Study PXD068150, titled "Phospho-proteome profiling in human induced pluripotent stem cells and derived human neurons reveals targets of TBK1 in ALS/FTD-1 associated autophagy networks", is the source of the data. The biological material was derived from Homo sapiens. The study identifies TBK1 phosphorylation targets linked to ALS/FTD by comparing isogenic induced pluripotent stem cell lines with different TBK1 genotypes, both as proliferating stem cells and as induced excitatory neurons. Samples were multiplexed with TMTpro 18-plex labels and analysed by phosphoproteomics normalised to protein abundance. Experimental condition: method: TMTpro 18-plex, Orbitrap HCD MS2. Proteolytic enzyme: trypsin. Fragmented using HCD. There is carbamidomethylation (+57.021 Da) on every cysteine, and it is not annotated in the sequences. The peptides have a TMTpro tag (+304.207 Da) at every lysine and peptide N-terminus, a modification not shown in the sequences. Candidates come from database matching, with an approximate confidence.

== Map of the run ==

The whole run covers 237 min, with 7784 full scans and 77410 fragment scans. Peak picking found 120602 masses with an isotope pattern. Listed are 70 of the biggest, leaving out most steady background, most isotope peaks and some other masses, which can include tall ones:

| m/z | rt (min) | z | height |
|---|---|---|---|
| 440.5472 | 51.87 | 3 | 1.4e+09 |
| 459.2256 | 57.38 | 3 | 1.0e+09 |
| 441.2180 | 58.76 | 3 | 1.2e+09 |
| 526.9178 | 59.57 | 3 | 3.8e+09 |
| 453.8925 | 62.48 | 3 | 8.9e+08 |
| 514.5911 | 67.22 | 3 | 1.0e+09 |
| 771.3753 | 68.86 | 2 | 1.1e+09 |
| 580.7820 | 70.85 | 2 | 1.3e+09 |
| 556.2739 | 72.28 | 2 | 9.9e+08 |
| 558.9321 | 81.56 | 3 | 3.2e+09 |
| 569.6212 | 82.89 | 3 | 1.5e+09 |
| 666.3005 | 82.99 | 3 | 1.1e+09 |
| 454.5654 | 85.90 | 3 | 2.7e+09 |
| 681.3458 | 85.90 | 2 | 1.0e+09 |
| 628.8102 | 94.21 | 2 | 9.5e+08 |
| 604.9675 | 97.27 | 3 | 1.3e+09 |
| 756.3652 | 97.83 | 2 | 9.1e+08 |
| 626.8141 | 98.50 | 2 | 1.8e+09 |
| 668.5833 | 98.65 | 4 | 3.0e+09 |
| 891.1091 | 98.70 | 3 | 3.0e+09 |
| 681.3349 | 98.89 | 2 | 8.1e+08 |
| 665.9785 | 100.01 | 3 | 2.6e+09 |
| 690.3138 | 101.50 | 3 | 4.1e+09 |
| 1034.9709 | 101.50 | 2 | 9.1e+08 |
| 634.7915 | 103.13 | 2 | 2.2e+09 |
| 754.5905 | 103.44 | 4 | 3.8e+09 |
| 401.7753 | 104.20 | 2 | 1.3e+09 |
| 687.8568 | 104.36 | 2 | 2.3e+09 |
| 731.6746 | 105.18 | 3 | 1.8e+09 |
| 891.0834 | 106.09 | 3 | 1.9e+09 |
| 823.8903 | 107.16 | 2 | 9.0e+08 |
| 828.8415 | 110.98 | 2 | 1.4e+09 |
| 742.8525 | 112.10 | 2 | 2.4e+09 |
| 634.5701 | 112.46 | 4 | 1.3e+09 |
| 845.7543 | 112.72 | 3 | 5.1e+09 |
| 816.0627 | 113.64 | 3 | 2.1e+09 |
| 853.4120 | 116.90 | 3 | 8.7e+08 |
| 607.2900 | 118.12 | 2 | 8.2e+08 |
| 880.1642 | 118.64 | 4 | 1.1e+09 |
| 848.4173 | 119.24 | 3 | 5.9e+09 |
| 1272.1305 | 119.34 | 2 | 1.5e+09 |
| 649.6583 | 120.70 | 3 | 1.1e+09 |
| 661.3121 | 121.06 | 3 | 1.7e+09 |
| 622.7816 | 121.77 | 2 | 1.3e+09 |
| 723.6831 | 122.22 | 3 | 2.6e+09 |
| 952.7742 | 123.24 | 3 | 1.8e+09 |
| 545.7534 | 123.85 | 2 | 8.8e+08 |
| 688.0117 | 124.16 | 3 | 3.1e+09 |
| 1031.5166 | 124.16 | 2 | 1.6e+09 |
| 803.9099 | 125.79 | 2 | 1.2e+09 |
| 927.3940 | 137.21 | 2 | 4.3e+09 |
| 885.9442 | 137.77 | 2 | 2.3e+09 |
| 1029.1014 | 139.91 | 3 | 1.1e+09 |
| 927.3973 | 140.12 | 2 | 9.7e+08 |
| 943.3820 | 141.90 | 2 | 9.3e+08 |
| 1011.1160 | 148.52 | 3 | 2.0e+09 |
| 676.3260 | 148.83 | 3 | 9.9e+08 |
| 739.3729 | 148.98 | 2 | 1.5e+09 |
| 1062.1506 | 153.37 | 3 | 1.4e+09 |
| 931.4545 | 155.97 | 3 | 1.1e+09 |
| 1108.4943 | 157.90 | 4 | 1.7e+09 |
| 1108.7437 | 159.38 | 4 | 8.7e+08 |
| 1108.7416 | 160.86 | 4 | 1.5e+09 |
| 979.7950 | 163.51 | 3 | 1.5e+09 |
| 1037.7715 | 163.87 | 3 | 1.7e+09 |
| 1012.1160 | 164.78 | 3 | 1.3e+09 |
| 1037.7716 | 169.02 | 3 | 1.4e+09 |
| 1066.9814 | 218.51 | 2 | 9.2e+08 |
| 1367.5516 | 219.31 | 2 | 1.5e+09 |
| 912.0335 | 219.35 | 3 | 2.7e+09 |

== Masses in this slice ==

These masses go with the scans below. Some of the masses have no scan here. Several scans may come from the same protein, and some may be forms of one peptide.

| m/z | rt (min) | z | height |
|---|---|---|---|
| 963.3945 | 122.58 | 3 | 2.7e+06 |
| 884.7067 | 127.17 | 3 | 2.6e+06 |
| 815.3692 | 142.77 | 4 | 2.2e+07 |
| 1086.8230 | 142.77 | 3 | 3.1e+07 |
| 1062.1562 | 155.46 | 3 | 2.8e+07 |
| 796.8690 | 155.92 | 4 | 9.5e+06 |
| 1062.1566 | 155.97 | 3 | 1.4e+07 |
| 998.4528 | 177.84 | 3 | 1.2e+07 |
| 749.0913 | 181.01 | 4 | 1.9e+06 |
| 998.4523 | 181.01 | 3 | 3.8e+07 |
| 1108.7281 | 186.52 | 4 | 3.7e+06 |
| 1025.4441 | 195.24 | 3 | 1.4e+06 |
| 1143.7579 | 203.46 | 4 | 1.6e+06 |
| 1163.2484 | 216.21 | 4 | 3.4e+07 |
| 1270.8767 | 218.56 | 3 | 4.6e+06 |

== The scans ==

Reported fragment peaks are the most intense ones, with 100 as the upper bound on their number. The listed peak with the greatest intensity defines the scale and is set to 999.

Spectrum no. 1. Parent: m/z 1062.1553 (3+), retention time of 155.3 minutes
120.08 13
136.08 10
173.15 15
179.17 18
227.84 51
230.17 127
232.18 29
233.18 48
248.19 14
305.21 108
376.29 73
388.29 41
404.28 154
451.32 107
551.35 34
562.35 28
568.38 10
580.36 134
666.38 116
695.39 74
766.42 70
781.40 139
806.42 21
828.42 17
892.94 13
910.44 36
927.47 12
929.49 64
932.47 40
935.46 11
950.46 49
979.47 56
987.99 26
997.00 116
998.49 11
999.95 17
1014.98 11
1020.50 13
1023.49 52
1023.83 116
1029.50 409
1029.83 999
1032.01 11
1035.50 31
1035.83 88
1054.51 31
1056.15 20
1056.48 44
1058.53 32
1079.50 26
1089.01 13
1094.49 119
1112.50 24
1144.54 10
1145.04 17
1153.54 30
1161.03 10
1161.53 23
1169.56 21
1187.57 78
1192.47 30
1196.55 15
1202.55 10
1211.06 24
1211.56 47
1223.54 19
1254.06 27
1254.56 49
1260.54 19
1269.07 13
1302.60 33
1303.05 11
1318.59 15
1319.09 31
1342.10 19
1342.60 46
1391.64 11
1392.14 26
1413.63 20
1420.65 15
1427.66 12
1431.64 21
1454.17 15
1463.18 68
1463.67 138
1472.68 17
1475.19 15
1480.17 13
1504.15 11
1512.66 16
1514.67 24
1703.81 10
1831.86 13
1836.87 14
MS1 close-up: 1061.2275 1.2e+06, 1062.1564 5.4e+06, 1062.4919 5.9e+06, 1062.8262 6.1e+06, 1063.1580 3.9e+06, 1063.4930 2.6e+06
Ion assignments:
y1 +K: 451.32
y2 +E: 580.36
y3 +D: 695.39
y4 +A: 766.42
y5 +Y: 929.49
y6 +E: 1058.53
y7 +E: 1187.57
y8 +D: 1302.60
y9 +E: 1431.64
y10(2+) +K: 932.47
y11(2+) +E: 997.00
y12(2+) +D: 1054.51
b1 +V: 404.28
b2 +F: 551.35
b3 +D: 666.38
b4 +D: 781.40
b5 +E: 910.44
b7 +S[Phospho]D: 1192.47
b16(2+): 1303.05
y2-H2O: 562.35
y7-H2O: 1169.56
y9-H2O: 1413.63
y11-H2O(2+): 987.99
y13-H3PO4(2+): 1089.01
y14-H3PO4(2+): 1153.54
y15-H3PO4(2+): 1211.06
y17-H3PO4(2+): 1342.10
b6-H3PO4: 979.47
b7-H3PO4: 1094.49
b8-H3PO4: 1223.54
b9-H3PO4(2+): 828.42
b10-H3PO4(2+): 892.94
b11-H3PO4(2+): 950.46
b12-H3PO4(2+): 1014.98
b13-H3PO4(2+): 1079.50
b14-H3PO4(2+): 1161.03
b15-H3PO4(2+): 1196.55
b16-H3PO4(2+): 1254.06
b17-H3PO4(2+): 1318.59
a1: 376.29
precursor-H3PO4(3+): 1029.50
precursor-H2O(3+): 1056.15
precursor-NH3(3+): 1056.48
internal DEKE: 806.42
F immonium: 120.08
Y immonium: 136.08
intact tag: 305.21
precursor-H3PO4(3+) M+1: 1029.83
b14-H3PO4(2+) M+1: 1161.53
y15-H3PO4(2+) M+1: 1211.56
b16-H3PO4(2+) M+1: 1254.56
b17-H3PO4(2+) M+1: 1319.09
y17-H3PO4(2+) M+1: 1342.60
Match: VFDDES[Phospho]DEKEDEEYADEK (99%)
From: 17S U2 SnRNP complex component HTATSF1 (HTATSF1, O43719)

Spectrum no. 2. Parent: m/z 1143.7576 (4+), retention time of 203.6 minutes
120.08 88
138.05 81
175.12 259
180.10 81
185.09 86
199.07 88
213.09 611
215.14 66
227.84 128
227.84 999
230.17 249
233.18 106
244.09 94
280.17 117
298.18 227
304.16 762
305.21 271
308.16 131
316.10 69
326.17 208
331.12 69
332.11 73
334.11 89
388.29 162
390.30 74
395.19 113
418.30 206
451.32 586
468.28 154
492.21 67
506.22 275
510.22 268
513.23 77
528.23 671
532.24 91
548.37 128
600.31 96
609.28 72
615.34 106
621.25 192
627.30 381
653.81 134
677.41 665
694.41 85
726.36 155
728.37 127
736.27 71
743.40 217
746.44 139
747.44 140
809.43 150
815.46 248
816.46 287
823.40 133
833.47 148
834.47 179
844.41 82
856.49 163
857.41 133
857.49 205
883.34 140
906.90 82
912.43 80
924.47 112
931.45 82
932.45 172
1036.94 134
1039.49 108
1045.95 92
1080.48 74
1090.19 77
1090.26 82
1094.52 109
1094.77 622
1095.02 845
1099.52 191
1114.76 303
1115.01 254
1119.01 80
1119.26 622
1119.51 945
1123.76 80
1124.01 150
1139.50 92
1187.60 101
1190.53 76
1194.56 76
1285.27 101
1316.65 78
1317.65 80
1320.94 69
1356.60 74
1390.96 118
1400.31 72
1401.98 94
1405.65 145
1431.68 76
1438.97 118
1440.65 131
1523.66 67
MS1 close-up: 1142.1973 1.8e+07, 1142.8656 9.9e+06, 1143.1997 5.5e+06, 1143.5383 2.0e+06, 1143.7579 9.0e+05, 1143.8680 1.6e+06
Ion assignments:
y1 +R: 175.12
y2 +E: 304.16
y4 +SD: 506.22
y5 +D: 621.25
y6 +D: 736.27
y7 +F: 883.34
b1 +L: 418.30
b3 +FE: 694.41
b4 +D: 809.43
b5 +D: 924.47
b6 +D: 1039.49
y12-H3PO4(2+): 857.41
b10-H2O(2+): 932.45
a1: 390.30
F immonium: 120.08
intact tag: 305.21
Match: LFEDDDS[Phospho]NEKLFDEEEDS[Phospho]SEKLFDDSDER picked at isotope +2 (45%); LFEDDDS[Phospho]NEKLFDEEEDSS[Phospho]EKLFDDSDER picked at isotope +2 (40%)
From: 17S U2 SnRNP complex component HTATSF1 (HTATSF1, O43719)

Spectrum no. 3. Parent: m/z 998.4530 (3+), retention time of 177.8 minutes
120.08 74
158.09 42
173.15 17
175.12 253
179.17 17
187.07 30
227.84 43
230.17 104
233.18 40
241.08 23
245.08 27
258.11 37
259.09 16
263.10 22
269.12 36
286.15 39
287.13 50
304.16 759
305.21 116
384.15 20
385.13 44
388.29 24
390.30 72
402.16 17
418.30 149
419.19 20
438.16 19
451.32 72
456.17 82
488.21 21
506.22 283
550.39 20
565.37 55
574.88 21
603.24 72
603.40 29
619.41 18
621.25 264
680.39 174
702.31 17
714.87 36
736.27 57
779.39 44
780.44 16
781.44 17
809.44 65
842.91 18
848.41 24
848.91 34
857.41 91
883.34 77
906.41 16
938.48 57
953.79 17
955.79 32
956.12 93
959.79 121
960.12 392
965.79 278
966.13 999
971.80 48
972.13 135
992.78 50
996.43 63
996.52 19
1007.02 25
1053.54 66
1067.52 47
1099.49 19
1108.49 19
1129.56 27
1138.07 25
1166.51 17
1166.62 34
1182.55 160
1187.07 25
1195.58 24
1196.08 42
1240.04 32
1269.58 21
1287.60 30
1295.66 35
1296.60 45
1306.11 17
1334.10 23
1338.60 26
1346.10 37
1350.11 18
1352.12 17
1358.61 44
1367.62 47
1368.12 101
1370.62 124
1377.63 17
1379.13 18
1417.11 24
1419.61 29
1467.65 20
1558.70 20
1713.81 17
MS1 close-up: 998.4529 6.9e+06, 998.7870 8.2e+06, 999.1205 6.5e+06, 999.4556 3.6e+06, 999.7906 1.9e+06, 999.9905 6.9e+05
Ion assignments:
y1 +R: 175.12
y2 +E: 304.16
y3 +D: 419.19
y4 +S: 506.22
y5 +D: 621.25
y6 +D: 736.27
y7 +F: 883.34
y8 +L: 996.43
y9(2+) +K: 714.87
y10(2+) +E: 779.39
b1 +L: 418.30
b2 +F: 565.37
b3 +D: 680.39
b4 +E: 809.44
b5 +E: 938.48
b6 +E: 1067.52
b7 +D: 1182.55
b8 +S: 1269.58
y1-NH3: 158.09
y2-H2O: 286.15
y2-NH3: 287.13
y3-NH3: 402.16
y4-H2O: 488.21
y5-H2O: 603.24
y12-H3PO4: 1713.81
y12-H3PO4(2+): 857.41
y16-H3PO4(2+): 1108.49
b9-H3PO4: 1338.60
b10-H3PO4: 1467.65
b12-H3PO4(2+): 1007.02
b14-H3PO4(2+): 1138.07
b15-H3PO4(2+): 1195.58
b17-H3PO4(2+): 1296.60
a1: 390.30
a4: 781.44
precursor-H3PO4(3+): 965.79
precursor-NH3(3+): 992.78
internal EE-H2O: 241.08
internal DE: 245.08
internal EE: 259.09
internal FD: 263.10
F immonium: 120.08
intact tag: 305.21
b15-H3PO4(2+) M+1: 1196.08
Match: LFDEEEDSS[Phospho]EKLFDDSDER (90%); LFDEEEDS[Phospho]SEKLFDDSDER (10%)
From: 17S U2 SnRNP complex component HTATSF1 (HTATSF1, O43719)

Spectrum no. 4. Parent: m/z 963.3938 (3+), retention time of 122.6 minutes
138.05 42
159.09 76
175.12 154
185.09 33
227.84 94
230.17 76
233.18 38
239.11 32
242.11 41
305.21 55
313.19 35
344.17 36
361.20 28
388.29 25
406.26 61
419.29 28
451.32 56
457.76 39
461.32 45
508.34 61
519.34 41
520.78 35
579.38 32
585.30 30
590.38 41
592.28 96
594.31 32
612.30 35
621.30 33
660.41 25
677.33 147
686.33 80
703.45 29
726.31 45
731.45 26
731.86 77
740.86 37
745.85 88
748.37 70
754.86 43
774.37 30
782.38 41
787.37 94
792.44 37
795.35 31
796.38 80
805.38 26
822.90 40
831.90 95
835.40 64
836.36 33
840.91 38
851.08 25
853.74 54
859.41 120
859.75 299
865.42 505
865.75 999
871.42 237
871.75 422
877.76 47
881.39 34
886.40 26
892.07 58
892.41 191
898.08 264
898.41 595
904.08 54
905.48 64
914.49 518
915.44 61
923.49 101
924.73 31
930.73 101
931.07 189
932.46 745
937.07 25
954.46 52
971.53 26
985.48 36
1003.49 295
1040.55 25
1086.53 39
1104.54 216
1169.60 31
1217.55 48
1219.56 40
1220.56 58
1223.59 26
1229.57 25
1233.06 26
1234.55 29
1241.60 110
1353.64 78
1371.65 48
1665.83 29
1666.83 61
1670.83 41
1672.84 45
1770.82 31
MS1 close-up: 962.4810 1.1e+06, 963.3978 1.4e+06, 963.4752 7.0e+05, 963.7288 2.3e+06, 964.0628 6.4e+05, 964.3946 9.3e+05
Ion assignments:
y1 +R: 175.12
y2 +W: 361.20
y5 +GSS: 592.28
y7 +GV: 748.37
y8 +S: 835.40
y9 +P: 932.46
y10 +A: 1003.49
y11 +T: 1104.54
y12 +H: 1241.60
y12(2+): 621.30
b1 +R: 461.32
b4 +AAG: 660.41
b5 +A: 731.45
y2-NH3: 344.17
y9-NH3: 915.44
y10-H2O: 985.48
y11-H2O: 1086.53
y12-H2O: 1223.59
y12-H2O(2+): 612.30
b8-H3PO4(2+): 457.76
b9-H3PO4: 971.53
a5: 703.45
precursor-H3PO4(3+): 930.73
internal PSG: 242.11
W immonium: 159.09
intact tag: 305.21
precursor-H3PO4(3+) M+1: 931.07
Match: RAAGAGGS[Phospho]GS[Phospho]ES[Phospho]DHTAPSGVGSSWR (90%)
From: Segment polarity protein dishevelled homolog DVL-1 (DVL1, O14640)

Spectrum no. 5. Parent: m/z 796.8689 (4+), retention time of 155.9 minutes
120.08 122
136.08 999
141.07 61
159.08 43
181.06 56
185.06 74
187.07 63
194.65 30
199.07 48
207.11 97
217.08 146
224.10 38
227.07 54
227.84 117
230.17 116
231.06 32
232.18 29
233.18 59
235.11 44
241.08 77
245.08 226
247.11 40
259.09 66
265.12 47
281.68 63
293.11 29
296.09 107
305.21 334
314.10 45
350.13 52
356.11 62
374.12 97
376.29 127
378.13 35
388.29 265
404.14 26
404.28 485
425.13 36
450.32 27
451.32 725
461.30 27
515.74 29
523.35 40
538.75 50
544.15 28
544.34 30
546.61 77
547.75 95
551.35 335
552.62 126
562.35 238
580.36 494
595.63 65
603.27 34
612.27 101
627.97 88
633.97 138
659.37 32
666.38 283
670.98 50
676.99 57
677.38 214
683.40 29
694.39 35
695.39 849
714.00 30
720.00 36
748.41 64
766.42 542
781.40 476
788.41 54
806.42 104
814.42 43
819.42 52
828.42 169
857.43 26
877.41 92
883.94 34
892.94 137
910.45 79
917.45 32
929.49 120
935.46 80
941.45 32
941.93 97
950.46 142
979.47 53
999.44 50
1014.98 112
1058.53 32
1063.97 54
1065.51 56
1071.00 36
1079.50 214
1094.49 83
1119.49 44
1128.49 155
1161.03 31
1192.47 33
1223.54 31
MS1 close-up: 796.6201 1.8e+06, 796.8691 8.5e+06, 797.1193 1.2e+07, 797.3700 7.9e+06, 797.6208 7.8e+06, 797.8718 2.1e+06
The same neutral mass as scan 1, in a different charge state. Shared peaks include scan 1's b5, b7, y1, y2, y3, y4, y5 and y6.
Ion assignments:
y1 +K: 451.32
y2 +E: 580.36
y3 +D: 695.39
y4 +A: 766.42
y5 +Y: 929.49
y6 +E: 1058.53
b1 +V: 404.28
b2 +F: 551.35
b3 +D: 666.38
b4 +D: 781.40
b5 +E: 910.45
b7 +S[Phospho]D: 1192.47
b9(2+) +EK: 877.41
b10(2+) +E: 941.93
b11(2+) +D: 999.44
b12(2+) +E: 1063.97
b13(2+) +E: 1128.49
y2-H2O: 562.35
y2-H2O(2+): 281.68
y3-H2O: 677.38
y4-H2O: 748.41
b6-H3PO4: 979.47
b7-H3PO4: 1094.49
b8-H3PO4: 1223.54
b9-H3PO4(2+): 828.42
b10-H3PO4(2+): 892.94
b11-H3PO4(2+): 950.46
b12-H3PO4(2+): 1014.98
b13-H3PO4(2+): 1079.50
b14-H3PO4(2+): 1161.03
a1: 376.29
a2: 523.35
internal AD-CO: 159.08
internal AD: 187.07
internal YA-CO: 207.11
internal DE-CO: 217.08
internal DE-H2O: 227.07
internal DD: 231.06
internal YA: 235.11
internal EE-H2O: 241.08
internal DE: 245.08
internal EE: 259.09
internal EY-CO: 265.12
internal EY: 293.11
internal YAD: 350.13
internal EDE-H2O: 356.11
internal EDE: 374.12
internal FDD: 378.13
internal DEKE: 806.42
F immonium: 120.08
Y immonium: 136.08
intact tag: 305.21
Match: VFDDES[Phospho]DEKEDEEYADEK (99%)
From: 17S U2 SnRNP complex component HTATSF1 (HTATSF1, O43719)

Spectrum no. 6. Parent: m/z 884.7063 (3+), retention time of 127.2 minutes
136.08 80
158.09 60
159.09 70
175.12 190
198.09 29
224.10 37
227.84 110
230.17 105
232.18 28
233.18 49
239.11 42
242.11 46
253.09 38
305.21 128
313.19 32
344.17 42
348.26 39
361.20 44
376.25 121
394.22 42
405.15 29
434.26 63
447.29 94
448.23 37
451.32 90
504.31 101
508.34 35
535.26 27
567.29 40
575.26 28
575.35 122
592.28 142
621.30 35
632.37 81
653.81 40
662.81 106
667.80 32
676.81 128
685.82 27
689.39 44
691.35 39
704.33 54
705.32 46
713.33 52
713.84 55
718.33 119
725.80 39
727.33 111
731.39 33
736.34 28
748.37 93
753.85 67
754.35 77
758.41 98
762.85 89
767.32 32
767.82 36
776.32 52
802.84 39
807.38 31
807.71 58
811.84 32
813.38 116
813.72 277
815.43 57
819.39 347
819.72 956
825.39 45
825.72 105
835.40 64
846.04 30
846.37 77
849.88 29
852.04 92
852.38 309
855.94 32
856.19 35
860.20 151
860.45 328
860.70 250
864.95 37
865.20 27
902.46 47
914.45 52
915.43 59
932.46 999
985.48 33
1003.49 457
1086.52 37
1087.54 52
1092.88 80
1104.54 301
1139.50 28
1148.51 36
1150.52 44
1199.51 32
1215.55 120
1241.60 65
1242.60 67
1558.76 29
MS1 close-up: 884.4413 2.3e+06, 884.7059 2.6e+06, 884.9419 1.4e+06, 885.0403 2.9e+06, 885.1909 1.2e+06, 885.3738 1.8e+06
Compared with scan 4, the neutral mass is about 236.06 Da lighter. Recurring here: scan 4's y5, y7, y8, y9, y10, y11, y12 and y12(2+).
Ion assignments:
y1 +R: 175.12
y2 +W: 361.20
y3 +S: 448.23
y4 +S: 535.26
y5 +G: 592.28
y6 +V: 691.35
y7 +G: 748.37
y8 +S: 835.40
y9 +P: 932.46
y10 +A: 1003.49
y11 +T: 1104.54
y12 +H: 1241.60
y12(2+): 621.30
b1 +A: 376.25
b2 +A: 447.29
b3 +G: 504.31
b4 +A: 575.35
b5 +G: 632.37
b6 +G: 689.39
y1-NH3: 158.09
y2-NH3: 344.17
y5-NH3: 575.26
y9-H2O: 914.45
y9-NH3: 915.43
y10-H2O: 985.48
y11-H2O: 1086.52
y14-H3PO4(2+): 713.33
y17-H3PO4(2+): 849.88
b7-H3PO4: 758.41
b8-H3PO4: 815.43
b9-H3PO4: 902.46
b13-H3PO4(2+): 725.80
b14-H3PO4(2+): 776.32
b15-H3PO4(2+): 811.84
a1: 348.26
precursor-H3PO4(3+): 852.04
internal PSG-H2O: 224.10
internal HT: 239.11
internal PSG: 242.11
internal DH: 253.09
W immonium: 159.09
intact tag: 305.21
y14-H3PO4(2+) M+1: 713.84
y12 M+1: 1242.60
Match: AAGAGGS[Phospho]GSES[Phospho]DHTAPSGVGSSWR (90%); AAGAGGSGS[Phospho]ES[Phospho]DHTAPSGVGSSWR (5%)
From: Segment polarity protein dishevelled homolog DVL-1 (DVL1, O14640)

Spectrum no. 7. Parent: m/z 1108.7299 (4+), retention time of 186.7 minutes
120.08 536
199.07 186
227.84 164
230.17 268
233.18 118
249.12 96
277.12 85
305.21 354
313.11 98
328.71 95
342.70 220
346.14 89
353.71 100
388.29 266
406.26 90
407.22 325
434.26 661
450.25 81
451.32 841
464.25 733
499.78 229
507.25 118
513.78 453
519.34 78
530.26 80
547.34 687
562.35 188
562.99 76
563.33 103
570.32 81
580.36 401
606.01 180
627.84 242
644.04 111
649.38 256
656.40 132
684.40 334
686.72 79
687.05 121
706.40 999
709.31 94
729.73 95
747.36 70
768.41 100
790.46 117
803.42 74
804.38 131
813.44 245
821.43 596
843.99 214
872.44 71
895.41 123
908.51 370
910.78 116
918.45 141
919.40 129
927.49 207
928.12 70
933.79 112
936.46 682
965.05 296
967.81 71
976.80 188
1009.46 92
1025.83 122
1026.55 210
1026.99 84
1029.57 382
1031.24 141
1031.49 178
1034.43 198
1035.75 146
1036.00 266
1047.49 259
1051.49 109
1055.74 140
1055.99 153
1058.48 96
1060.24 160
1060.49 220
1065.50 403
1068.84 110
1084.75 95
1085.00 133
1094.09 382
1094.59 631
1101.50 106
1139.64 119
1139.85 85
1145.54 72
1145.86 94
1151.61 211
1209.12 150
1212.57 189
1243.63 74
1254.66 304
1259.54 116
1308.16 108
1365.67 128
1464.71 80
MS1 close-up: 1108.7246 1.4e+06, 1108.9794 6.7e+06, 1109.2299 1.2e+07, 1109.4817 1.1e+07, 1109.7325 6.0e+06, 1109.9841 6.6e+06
Ion assignments:
y1 +K: 451.32
y2 +E: 580.36
y3 +S[Phospho]: 747.36
y4 +G: 804.38
y5 +D: 919.40
y6 +D: 1034.43
b1 +E: 434.26
b2 +L: 547.34
b3 +H: 684.40
b3(2+): 342.70
b4 +E: 813.44
b4(2+): 407.22
b5 +N: 927.49
b5(2+): 464.25
b6 +V: 1026.55
b6(2+): 513.78
b7 +L: 1139.64
b7(2+): 570.32
b8 +D: 1254.66
b8(2+): 627.84
b9(2+) +K: 843.99
b9(3+): 562.99
b10(2+) +E: 908.51
b10(3+): 606.01
b11(2+) +L: 965.05
b12(2+) +E: 1029.57
b12(3+): 686.72
b13(2+) +E: 1094.09
b13(3+): 729.73
y2-H2O: 562.35
y3-H3PO4: 649.38
y4-H3PO4: 706.40
y4-H3PO4(2+): 353.71
y5-H3PO4: 821.43
y6-H3PO4: 936.46
y7-H3PO4: 1065.50
y8-H3PO4: 1212.57
a1: 406.26
a2: 519.34
a3: 656.40
internal EF-CO: 249.12
internal EF: 277.12
internal LDKE: 790.46
F immonium: 120.08
intact tag: 305.21
b9(3+) M+1: 563.33
b12(3+) M+1: 687.05
b13(2+) M+1: 1094.59
Match: ELHENVLDKELEENDS[Phospho]ENS[Phospho]EFEDDGS[Phospho]EK (90%)
From: 17S U2 SnRNP complex component HTATSF1 (HTATSF1, O43719)

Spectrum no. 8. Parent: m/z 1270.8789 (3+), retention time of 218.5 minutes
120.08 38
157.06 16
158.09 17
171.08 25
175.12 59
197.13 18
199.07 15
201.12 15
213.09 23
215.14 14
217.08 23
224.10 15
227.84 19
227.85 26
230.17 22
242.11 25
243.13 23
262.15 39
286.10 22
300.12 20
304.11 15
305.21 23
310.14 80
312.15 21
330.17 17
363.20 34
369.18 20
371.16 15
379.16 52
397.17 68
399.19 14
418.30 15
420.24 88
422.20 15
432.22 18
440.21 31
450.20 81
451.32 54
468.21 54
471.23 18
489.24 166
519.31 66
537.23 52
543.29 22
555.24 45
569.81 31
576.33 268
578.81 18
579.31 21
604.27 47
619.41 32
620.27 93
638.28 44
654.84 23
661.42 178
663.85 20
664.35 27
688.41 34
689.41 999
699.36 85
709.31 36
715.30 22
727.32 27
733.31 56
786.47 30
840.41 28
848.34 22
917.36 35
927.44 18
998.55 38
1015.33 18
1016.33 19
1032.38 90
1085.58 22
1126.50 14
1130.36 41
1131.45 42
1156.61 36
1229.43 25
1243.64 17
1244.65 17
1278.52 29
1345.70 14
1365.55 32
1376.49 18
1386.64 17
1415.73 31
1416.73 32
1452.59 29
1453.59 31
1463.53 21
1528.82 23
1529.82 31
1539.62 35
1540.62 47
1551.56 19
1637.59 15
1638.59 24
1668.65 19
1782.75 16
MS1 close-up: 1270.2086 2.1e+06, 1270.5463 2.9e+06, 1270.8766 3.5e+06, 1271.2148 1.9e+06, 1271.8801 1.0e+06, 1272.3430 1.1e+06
Ion assignments:
y1 +R: 175.12
y2 +S: 262.15
y3 +T: 363.20
b1 +D: 420.24
b2 +V: 519.31
b3 +G: 576.33
b4 +L: 689.41
b5 +P: 786.47
b7 +PD: 998.55
b8 +S: 1085.58
b9 +A: 1156.61
b10 +S: 1243.64
b12 +TA: 1415.73
b13 +L: 1528.82
y1-NH3: 158.09
y4-H3PO4: 432.22
y5-H3PO4: 489.24
y6-H3PO4: 604.27
y7-H3PO4: 733.31
y8-H3PO4: 848.34
y9-H3PO4: 1015.33
y10-H3PO4: 1130.36
y11-H3PO4: 1229.43
y12-H3PO4: 1376.49
y15-H3PO4: 1637.59
a4: 661.42
internal SE-H2O: 199.07
internal LS: 201.12
internal PD: 213.09
internal EL-CO: 215.14
internal SE: 217.08
internal EL: 243.13
internal SSE-H2O: 286.10
internal PDS: 300.12
internal SSE: 304.11
internal PPD: 310.14
internal SEL-H2O: 312.15
internal SEL: 330.17
internal PDSA: 371.16
internal PPDS: 397.17
internal PPDSA: 468.21
internal PPDSAS: 555.24
F immonium: 120.08
intact tag: 305.21
y9-H3PO4 M+1: 1016.33
b10 M+1: 1244.65
b12 M+1: 1416.73
b13 M+1: 1529.82
y15-H3PO4 M+1: 1638.59
Match: DVGLPPDSASTALSSELESSSFVDS[Phospho]DEDGS[Phospho]TSR picked at isotope +2 (95%)
From: Segment polarity protein dishevelled homolog DVL-1 (DVL1, O14640)

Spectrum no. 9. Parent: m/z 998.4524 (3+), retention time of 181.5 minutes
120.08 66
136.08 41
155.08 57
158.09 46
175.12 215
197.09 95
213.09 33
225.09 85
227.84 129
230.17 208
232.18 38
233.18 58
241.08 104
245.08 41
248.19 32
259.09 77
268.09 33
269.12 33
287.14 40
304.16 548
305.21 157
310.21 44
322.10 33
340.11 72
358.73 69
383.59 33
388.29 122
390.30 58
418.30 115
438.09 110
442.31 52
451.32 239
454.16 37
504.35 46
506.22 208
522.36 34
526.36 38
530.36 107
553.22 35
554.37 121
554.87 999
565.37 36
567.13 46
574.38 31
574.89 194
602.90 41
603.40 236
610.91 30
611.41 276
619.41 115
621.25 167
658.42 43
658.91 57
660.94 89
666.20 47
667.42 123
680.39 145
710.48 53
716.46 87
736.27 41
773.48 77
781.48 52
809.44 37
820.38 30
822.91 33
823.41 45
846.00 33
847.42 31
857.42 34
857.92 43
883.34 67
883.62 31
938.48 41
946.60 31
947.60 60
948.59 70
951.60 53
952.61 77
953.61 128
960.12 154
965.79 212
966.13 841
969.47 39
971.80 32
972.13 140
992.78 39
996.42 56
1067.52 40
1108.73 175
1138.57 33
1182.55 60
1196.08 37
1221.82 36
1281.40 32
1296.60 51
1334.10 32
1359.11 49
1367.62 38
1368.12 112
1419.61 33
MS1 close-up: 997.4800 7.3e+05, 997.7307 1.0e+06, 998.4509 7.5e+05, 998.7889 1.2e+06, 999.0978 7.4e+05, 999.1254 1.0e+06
Same precursor as scan 3, but 4 min later. A modification may sit on another residue here, which would move the fragments between the two sites. Recurring here: scan 3's b7, y1, y2, y4, y5, y6, y7 and y8.
Ion assignments:
y1 +R: 175.12
y2 +E: 304.16
y4 +SD: 506.22
y5 +D: 621.25
y6 +D: 736.27
y7 +F: 883.34
y8 +L: 996.42
y11(2+) +SEK: 822.91
b1 +L: 418.30
b2 +F: 565.37
b3 +D: 680.39
b4 +E: 809.44
b5 +E: 938.48
b6 +E: 1067.52
b7 +D: 1182.55
y1-NH3: 158.09
y2-NH3: 287.14
y12-H3PO4(2+): 857.42
b17-H3PO4(2+): 1296.60
a1: 390.30
precursor-H3PO4(3+): 965.79
precursor-NH3(3+): 992.78
F immonium: 120.08
intact tag: 305.21
y11(2+) M+1: 823.41
y12-H3PO4(2+) M+1: 857.92
Match: LFDEEEDS[Phospho]SEKLFDDSDER (85%); LFDEEEDSS[Phospho]EKLFDDSDER (15%)
From: 17S U2 SnRNP complex component HTATSF1 (HTATSF1, O43719)

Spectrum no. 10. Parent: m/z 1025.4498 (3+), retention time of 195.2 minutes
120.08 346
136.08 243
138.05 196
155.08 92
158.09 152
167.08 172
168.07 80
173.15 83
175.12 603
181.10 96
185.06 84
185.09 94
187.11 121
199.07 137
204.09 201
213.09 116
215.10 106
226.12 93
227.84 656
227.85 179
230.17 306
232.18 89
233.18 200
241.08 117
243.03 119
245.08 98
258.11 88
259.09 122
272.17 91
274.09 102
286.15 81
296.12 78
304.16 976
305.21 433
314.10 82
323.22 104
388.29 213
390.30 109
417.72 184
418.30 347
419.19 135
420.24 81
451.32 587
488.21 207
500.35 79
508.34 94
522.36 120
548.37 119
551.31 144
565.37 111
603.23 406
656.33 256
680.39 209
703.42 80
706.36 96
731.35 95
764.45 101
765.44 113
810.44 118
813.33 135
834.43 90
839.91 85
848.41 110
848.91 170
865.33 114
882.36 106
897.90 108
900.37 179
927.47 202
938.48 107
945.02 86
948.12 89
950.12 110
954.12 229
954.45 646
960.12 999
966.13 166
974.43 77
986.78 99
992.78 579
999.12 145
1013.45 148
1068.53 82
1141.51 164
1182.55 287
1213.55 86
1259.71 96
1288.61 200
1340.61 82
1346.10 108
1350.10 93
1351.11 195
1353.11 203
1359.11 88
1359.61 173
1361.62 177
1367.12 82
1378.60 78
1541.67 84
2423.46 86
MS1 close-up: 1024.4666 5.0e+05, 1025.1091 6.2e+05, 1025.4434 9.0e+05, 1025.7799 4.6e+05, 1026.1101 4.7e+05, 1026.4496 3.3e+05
Ion assignments:
y1 +R: 175.12
y2 +E: 304.16
y3 +D: 419.19
b1 +L: 418.30
b2 +F: 565.37
b3 +D: 680.39
b5 +EE: 938.48
b7 +ED: 1182.55
y1-NH3: 158.09
y2-H2O: 286.15
y4-H3PO4: 488.21
y5-H3PO4: 603.23
y7-H3PO4: 865.33
a1: 390.30
F immonium: 120.08
intact tag: 305.21
Match: LFDEEEDS[Phospho]SEKLFDDS[Phospho]DER picked at isotope +1 (45%); LFDEEEDSS[Phospho]EKLFDDS[Phospho]DER picked at isotope +1 (45%)
From: 17S U2 SnRNP complex component HTATSF1 (HTATSF1, O43719)

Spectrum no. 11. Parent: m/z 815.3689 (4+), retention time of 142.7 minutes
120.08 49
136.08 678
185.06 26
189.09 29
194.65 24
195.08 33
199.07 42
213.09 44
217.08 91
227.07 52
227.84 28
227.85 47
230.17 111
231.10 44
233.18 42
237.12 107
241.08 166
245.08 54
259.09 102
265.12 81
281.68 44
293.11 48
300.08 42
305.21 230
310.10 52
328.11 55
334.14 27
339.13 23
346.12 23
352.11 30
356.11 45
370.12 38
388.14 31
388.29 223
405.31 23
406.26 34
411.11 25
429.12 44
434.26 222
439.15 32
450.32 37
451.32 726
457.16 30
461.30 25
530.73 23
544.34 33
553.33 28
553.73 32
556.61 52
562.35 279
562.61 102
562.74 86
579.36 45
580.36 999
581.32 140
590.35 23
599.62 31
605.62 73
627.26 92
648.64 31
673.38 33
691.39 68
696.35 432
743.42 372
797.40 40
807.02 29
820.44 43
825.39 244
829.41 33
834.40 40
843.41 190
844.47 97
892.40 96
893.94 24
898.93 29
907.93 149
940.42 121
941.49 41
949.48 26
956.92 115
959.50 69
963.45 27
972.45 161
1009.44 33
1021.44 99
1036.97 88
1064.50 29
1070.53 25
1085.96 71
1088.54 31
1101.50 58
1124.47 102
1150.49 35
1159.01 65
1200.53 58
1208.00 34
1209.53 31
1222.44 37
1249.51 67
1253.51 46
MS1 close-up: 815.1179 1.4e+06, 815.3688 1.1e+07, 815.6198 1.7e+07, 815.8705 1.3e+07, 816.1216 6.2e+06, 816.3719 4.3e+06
Ion assignments:
y1 +K: 451.32
y2 +E: 580.36
y3 +Y: 743.42
y4 +T: 844.47
y5 +D: 959.50
y6 +E: 1088.54
b1 +E: 434.26
b2 +F: 581.32
b3 +D: 696.35
b4 +E: 825.39
b5 +D: 940.42
b7 +S[Phospho]D: 1222.44
b9(2+) +EK: 892.40
b10(2+) +E: 956.92
b11(2+) +E: 1021.44
b12(2+) +E: 1085.96
b13(2+) +E: 1150.49
b14(2+) +D: 1208.00
y2-H2O: 562.35
y2-H2O(2+): 281.68
y5-H2O: 941.49
y6-H2O: 1070.53
b6-H3PO4: 1009.44
b7-H3PO4: 1124.47
b8-H3PO4: 1253.51
b9-H3PO4(2+): 843.41
b10-H3PO4(2+): 907.93
b11-H3PO4(2+): 972.45
b12-H3PO4(2+): 1036.97
b13-H3PO4(2+): 1101.50
b14-H3PO4(2+): 1159.01
b15-H3PO4(2+): 1209.53
b15-H2O(2+): 1249.51
a1: 406.26
a2: 553.33
a4: 797.40
internal DT-CO: 189.09
internal DT-H2O: 199.07
internal DT: 217.08
internal DE-H2O: 227.07
internal EE-CO: 231.10
internal TY-CO: 237.12
internal EE-H2O: 241.08
internal DE: 245.08
internal EE: 259.09
internal TY: 265.12
internal YE: 293.11
internal EDT-H2O: 328.11
internal EDT: 346.12
internal EEE-H2O: 370.12
internal EEE: 388.14
internal EKE-H2O: 673.38
internal EKE: 691.39
internal EKEE: 820.44
F immonium: 120.08
Y immonium: 136.08
intact tag: 305.21
Match: EFDEDS[Phospho]DEKEEEEDTYEK (99%)
From: 17S U2 SnRNP complex component HTATSF1 (HTATSF1, O43719)

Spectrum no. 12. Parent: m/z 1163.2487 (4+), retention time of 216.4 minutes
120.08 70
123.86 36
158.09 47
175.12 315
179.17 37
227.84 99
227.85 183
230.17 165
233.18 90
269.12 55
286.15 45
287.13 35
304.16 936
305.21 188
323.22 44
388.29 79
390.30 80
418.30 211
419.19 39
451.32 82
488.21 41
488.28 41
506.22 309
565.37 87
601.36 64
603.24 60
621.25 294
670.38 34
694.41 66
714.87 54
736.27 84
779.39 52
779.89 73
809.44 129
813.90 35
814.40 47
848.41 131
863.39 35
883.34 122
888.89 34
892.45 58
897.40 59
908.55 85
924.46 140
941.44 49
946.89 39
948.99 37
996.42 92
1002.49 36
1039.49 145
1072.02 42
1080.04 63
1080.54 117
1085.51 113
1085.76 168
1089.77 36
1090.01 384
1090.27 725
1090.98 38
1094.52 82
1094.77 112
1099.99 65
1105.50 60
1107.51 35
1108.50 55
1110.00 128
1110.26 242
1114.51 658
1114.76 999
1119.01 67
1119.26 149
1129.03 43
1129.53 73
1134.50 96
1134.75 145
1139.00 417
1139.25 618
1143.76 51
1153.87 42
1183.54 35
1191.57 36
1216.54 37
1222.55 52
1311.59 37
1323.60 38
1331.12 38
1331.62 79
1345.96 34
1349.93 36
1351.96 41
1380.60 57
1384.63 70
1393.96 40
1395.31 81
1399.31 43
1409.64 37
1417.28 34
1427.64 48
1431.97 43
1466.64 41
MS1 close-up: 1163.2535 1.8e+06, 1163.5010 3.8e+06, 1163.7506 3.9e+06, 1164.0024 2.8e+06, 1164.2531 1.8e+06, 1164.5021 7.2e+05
Against scan 3, this peptide measures about 1656.63 Da heavier. The peaks in common include that scan's y3, y4, y5, y6, y7, y8, y9(2+) and y10(2+).
Ion assignments:
y1 +R: 175.12
y2 +E: 304.16
y3 +D: 419.19
y4 +S: 506.22
y5 +D: 621.25
y6 +D: 736.27
y7 +F: 883.34
y8 +L: 996.42
y9(2+) +K: 714.87
y10(2+) +E: 779.39
b1 +L: 418.30
b2 +F: 565.37
b3 +E: 694.41
b4 +D: 809.44
b5 +D: 924.46
b6 +D: 1039.49
b10(2+): 941.44
b13(2+) +LFD: 1129.03
y1-NH3: 158.09
y2-H2O: 286.15
y2-NH3: 287.13
y4-H2O: 488.21
y5-H2O: 603.24
y11-H3PO4(2+): 813.90
y12-H3PO4(2+): 897.40
b7-H3PO4: 1108.50
b8-H3PO4: 1222.55
b10-H3PO4(2+): 892.45
b11-H3PO4(2+): 948.99
b13-H3PO4(2+): 1080.04
b17-H3PO4(2+): 1331.12
a1: 390.30
F immonium: 120.08
intact tag: 305.21
y10(2+) M+1: 779.89
y11-H3PO4(2+) M+1: 814.40
b13-H3PO4(2+) M+1: 1080.54
b13(2+) M+1: 1129.53
b17-H3PO4(2+) M+1: 1331.62
Match: LFEDDDS[Phospho]NEKLFDEEEDS[Phospho]S[Phospho]EKLFDDSDER (98%)
From: 17S U2 SnRNP complex component HTATSF1 (HTATSF1, O43719)

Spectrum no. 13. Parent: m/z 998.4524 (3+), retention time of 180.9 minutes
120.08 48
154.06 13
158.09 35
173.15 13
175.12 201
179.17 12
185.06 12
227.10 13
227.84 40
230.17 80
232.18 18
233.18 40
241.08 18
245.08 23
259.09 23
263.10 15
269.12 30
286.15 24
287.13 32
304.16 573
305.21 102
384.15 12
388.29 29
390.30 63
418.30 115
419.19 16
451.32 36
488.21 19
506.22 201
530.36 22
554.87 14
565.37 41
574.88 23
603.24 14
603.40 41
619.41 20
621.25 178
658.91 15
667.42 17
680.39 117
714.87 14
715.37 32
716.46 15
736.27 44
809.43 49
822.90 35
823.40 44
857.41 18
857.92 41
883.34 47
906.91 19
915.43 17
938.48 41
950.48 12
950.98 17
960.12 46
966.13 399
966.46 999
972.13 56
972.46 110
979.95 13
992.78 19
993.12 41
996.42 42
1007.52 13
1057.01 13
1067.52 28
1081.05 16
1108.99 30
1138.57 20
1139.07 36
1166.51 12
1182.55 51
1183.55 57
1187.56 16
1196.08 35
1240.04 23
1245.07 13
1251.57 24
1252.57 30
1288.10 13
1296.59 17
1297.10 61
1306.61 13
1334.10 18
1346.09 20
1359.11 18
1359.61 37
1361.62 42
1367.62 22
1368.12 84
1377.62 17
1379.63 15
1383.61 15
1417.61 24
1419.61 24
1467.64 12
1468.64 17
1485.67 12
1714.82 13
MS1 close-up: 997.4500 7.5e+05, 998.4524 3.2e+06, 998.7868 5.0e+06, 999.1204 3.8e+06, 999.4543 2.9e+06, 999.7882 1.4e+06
The same precursor as scan 9. Recurring here: that scan's y1, y2, y4, y5, y6, y7, y8 and y11(2+).
Ion assignments:
y1 +R: 175.12
y2 +E: 304.16
y3 +D: 419.19
y4 +S: 506.22
y5 +D: 621.25
y6 +D: 736.27
y7 +F: 883.34
y8 +L: 996.42
y9(2+) +K: 714.87
y11(2+) +SE: 822.90
b1 +L: 418.30
b2 +F: 565.37
b3 +D: 680.39
b4 +E: 809.43
b5 +E: 938.48
b6 +E: 1067.52
b7 +D: 1182.55
y1-NH3: 158.09
y2-H2O: 286.15
y2-NH3: 287.13
y4-H2O: 488.21
y5-H2O: 603.24
y12-H3PO4(2+): 857.41
b8-H3PO4: 1251.57
b10-H3PO4: 1467.64
b11-H3PO4(2+): 950.48
a1: 390.30
precursor-NH3(3+): 992.78
F immonium: 120.08
intact tag: 305.21
y11(2+) M+1: 823.40
b11-H3PO4(2+) M+1: 950.98
precursor-NH3(3+) M+1: 993.12
b7 M+1: 1183.55
b8-H3PO4 M+1: 1252.57
b10-H3PO4 M+1: 1468.64
Match: LFDEEEDS[Phospho]SEKLFDDSDER (95%); LFDEEEDSS[Phospho]EKLFDDSDER (5%)
From: 17S U2 SnRNP complex component HTATSF1 (HTATSF1, O43719)

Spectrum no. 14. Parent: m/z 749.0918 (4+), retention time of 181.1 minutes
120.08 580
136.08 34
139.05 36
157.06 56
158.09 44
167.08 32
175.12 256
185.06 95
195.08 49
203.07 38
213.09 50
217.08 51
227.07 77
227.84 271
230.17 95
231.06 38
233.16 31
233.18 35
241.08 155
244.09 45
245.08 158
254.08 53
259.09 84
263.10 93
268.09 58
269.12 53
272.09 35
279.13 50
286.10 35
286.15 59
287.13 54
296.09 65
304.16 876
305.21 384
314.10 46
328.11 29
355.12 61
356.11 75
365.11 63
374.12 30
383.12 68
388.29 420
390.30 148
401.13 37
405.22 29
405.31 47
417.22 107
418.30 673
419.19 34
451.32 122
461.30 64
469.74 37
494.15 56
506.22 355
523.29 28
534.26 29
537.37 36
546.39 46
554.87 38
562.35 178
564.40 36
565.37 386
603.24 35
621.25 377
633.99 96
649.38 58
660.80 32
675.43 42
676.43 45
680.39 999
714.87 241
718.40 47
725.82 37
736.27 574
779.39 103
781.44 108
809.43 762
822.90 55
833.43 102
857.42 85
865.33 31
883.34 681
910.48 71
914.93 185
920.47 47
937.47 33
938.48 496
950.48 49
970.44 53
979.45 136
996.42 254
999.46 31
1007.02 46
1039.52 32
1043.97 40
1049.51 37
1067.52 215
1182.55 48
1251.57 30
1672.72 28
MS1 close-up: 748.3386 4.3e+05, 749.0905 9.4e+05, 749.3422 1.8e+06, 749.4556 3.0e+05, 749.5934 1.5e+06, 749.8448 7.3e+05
The same neutral mass as scan 3, at another charge, but 3 min later. A modification may sit on another residue here, which would move the fragments between the two sites. The peaks in common include that scan's y3, y4, y5, y6, y7, y8, y9(2+) and y10(2+).
Ion assignments:
y1 +R: 175.12
y2 +E: 304.16
y3 +D: 419.19
y4 +S: 506.22
y5 +D: 621.25
y6 +D: 736.27
y7 +F: 883.34
y8 +L: 996.42
y9(2+) +K: 714.87
y10(2+) +E: 779.39
y11(2+) +S: 822.90
b1 +L: 418.30
b2 +F: 565.37
b3 +D: 680.39
b4 +E: 809.43
b5 +E: 938.48
b6 +E: 1067.52
b7 +D: 1182.55
b11(2+): 999.46
y1-NH3: 158.09
y2-H2O: 286.15
y2-NH3: 287.13
y5-H2O: 603.24
y7-H2O: 865.33
y12-H3PO4(2+): 857.42
y13-H3PO4(2+): 914.93
y14-H3PO4(2+): 979.45
y15-H3PO4(2+): 1043.97
b5-H2O: 920.47
b6-H2O: 1049.51
b8-H3PO4: 1251.57
b11-H3PO4(2+): 950.48
b12-H3PO4(2+): 1007.02
a1: 390.30
a2: 537.37
a4: 781.44
a5: 910.48
a6: 1039.52
internal DS-H2O: 185.06
internal DS: 203.07
internal SE: 217.08
internal DE-H2O: 227.07
internal DD: 231.06
internal EE-H2O: 241.08
internal DE: 245.08
internal EE: 259.09
internal FD: 263.10
internal DEE-H2O: 356.11
internal DEE: 374.12
internal KL: 546.39
internal EK: 562.35
internal SEK: 649.38
internal EKL: 675.43
F immonium: 120.08
intact tag: 305.21
Match: LFDEEEDS[Phospho]SEKLFDDSDER (95%); LFDEEEDSS[Phospho]EKLFDDSDER (5%)
From: 17S U2 SnRNP complex component HTATSF1 (HTATSF1, O43719)

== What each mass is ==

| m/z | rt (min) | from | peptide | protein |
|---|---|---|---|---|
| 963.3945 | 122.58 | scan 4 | RAAGAGGS[Phospho]GS[Phospho]ES[Phospho]DHTAPSGVGSSWR | DVL1 |
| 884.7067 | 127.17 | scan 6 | AAGAGGS[Phospho]GSES[Phospho]DHTAPSGVGSSWR (site uncertain) | DVL1 |
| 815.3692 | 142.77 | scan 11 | EFDEDS[Phospho]DEKEEEEDTYEK | HTATSF1 |
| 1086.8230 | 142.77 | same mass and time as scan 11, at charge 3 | EFDEDS[Phospho]DEKEEEEDTYEK | HTATSF1 |
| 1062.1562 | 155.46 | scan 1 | VFDDES[Phospho]DEKEDEEYADEK | HTATSF1 |
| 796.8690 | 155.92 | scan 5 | VFDDES[Phospho]DEKEDEEYADEK | HTATSF1 |
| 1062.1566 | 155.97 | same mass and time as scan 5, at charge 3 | VFDDES[Phospho]DEKEDEEYADEK | HTATSF1 |
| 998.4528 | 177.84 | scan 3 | LFDEEEDSS[Phospho]EKLFDDSDER (site uncertain) | HTATSF1 |
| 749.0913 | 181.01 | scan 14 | LFDEEEDS[Phospho]SEKLFDDSDER (site uncertain) | HTATSF1 |
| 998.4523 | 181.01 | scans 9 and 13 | LFDEEEDS[Phospho]SEKLFDDSDER (site uncertain) | HTATSF1 |
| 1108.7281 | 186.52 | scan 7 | ELHENVLDKELEENDS[Phospho]ENS[Phospho]EFEDDGS[Phospho]EK | HTATSF1 |
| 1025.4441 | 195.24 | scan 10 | LFDEEEDS[Phospho]SEKLFDDS[Phospho]DER picked at isotope +1 (site uncertain) | HTATSF1 |
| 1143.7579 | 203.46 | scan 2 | LFEDDDS[Phospho]NEKLFDEEEDS[Phospho]SEKLFDDSDER picked at isotope +2 (site uncertain) | HTATSF1 |
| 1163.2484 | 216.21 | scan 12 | LFEDDDS[Phospho]NEKLFDEEEDS[Phospho]S[Phospho]EKLFDDSDER | HTATSF1 |
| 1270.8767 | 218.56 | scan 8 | DVGLPPDSASTALSSELESSSFVDS[Phospho]DEDGS[Phospho]TSR picked at isotope +2 | DVL1 |

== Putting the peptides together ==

- Scans 1, 2, 3, 5, 7, 9, 10, 11, 12, 13 and 14: 5 peptides of 17S U2 SnRNP complex component HTATSF1 (HTATSF1, O43719). These scans cover residues 582-609, 619-654 and 696-724 of its 755 residues.
- Scans 4, 6 and 8: 3 peptides of Segment polarity protein dishevelled homolog DVL-1 (DVL1, O14640). These scans cover residues 170-202 and 593-617 of its 695 residues.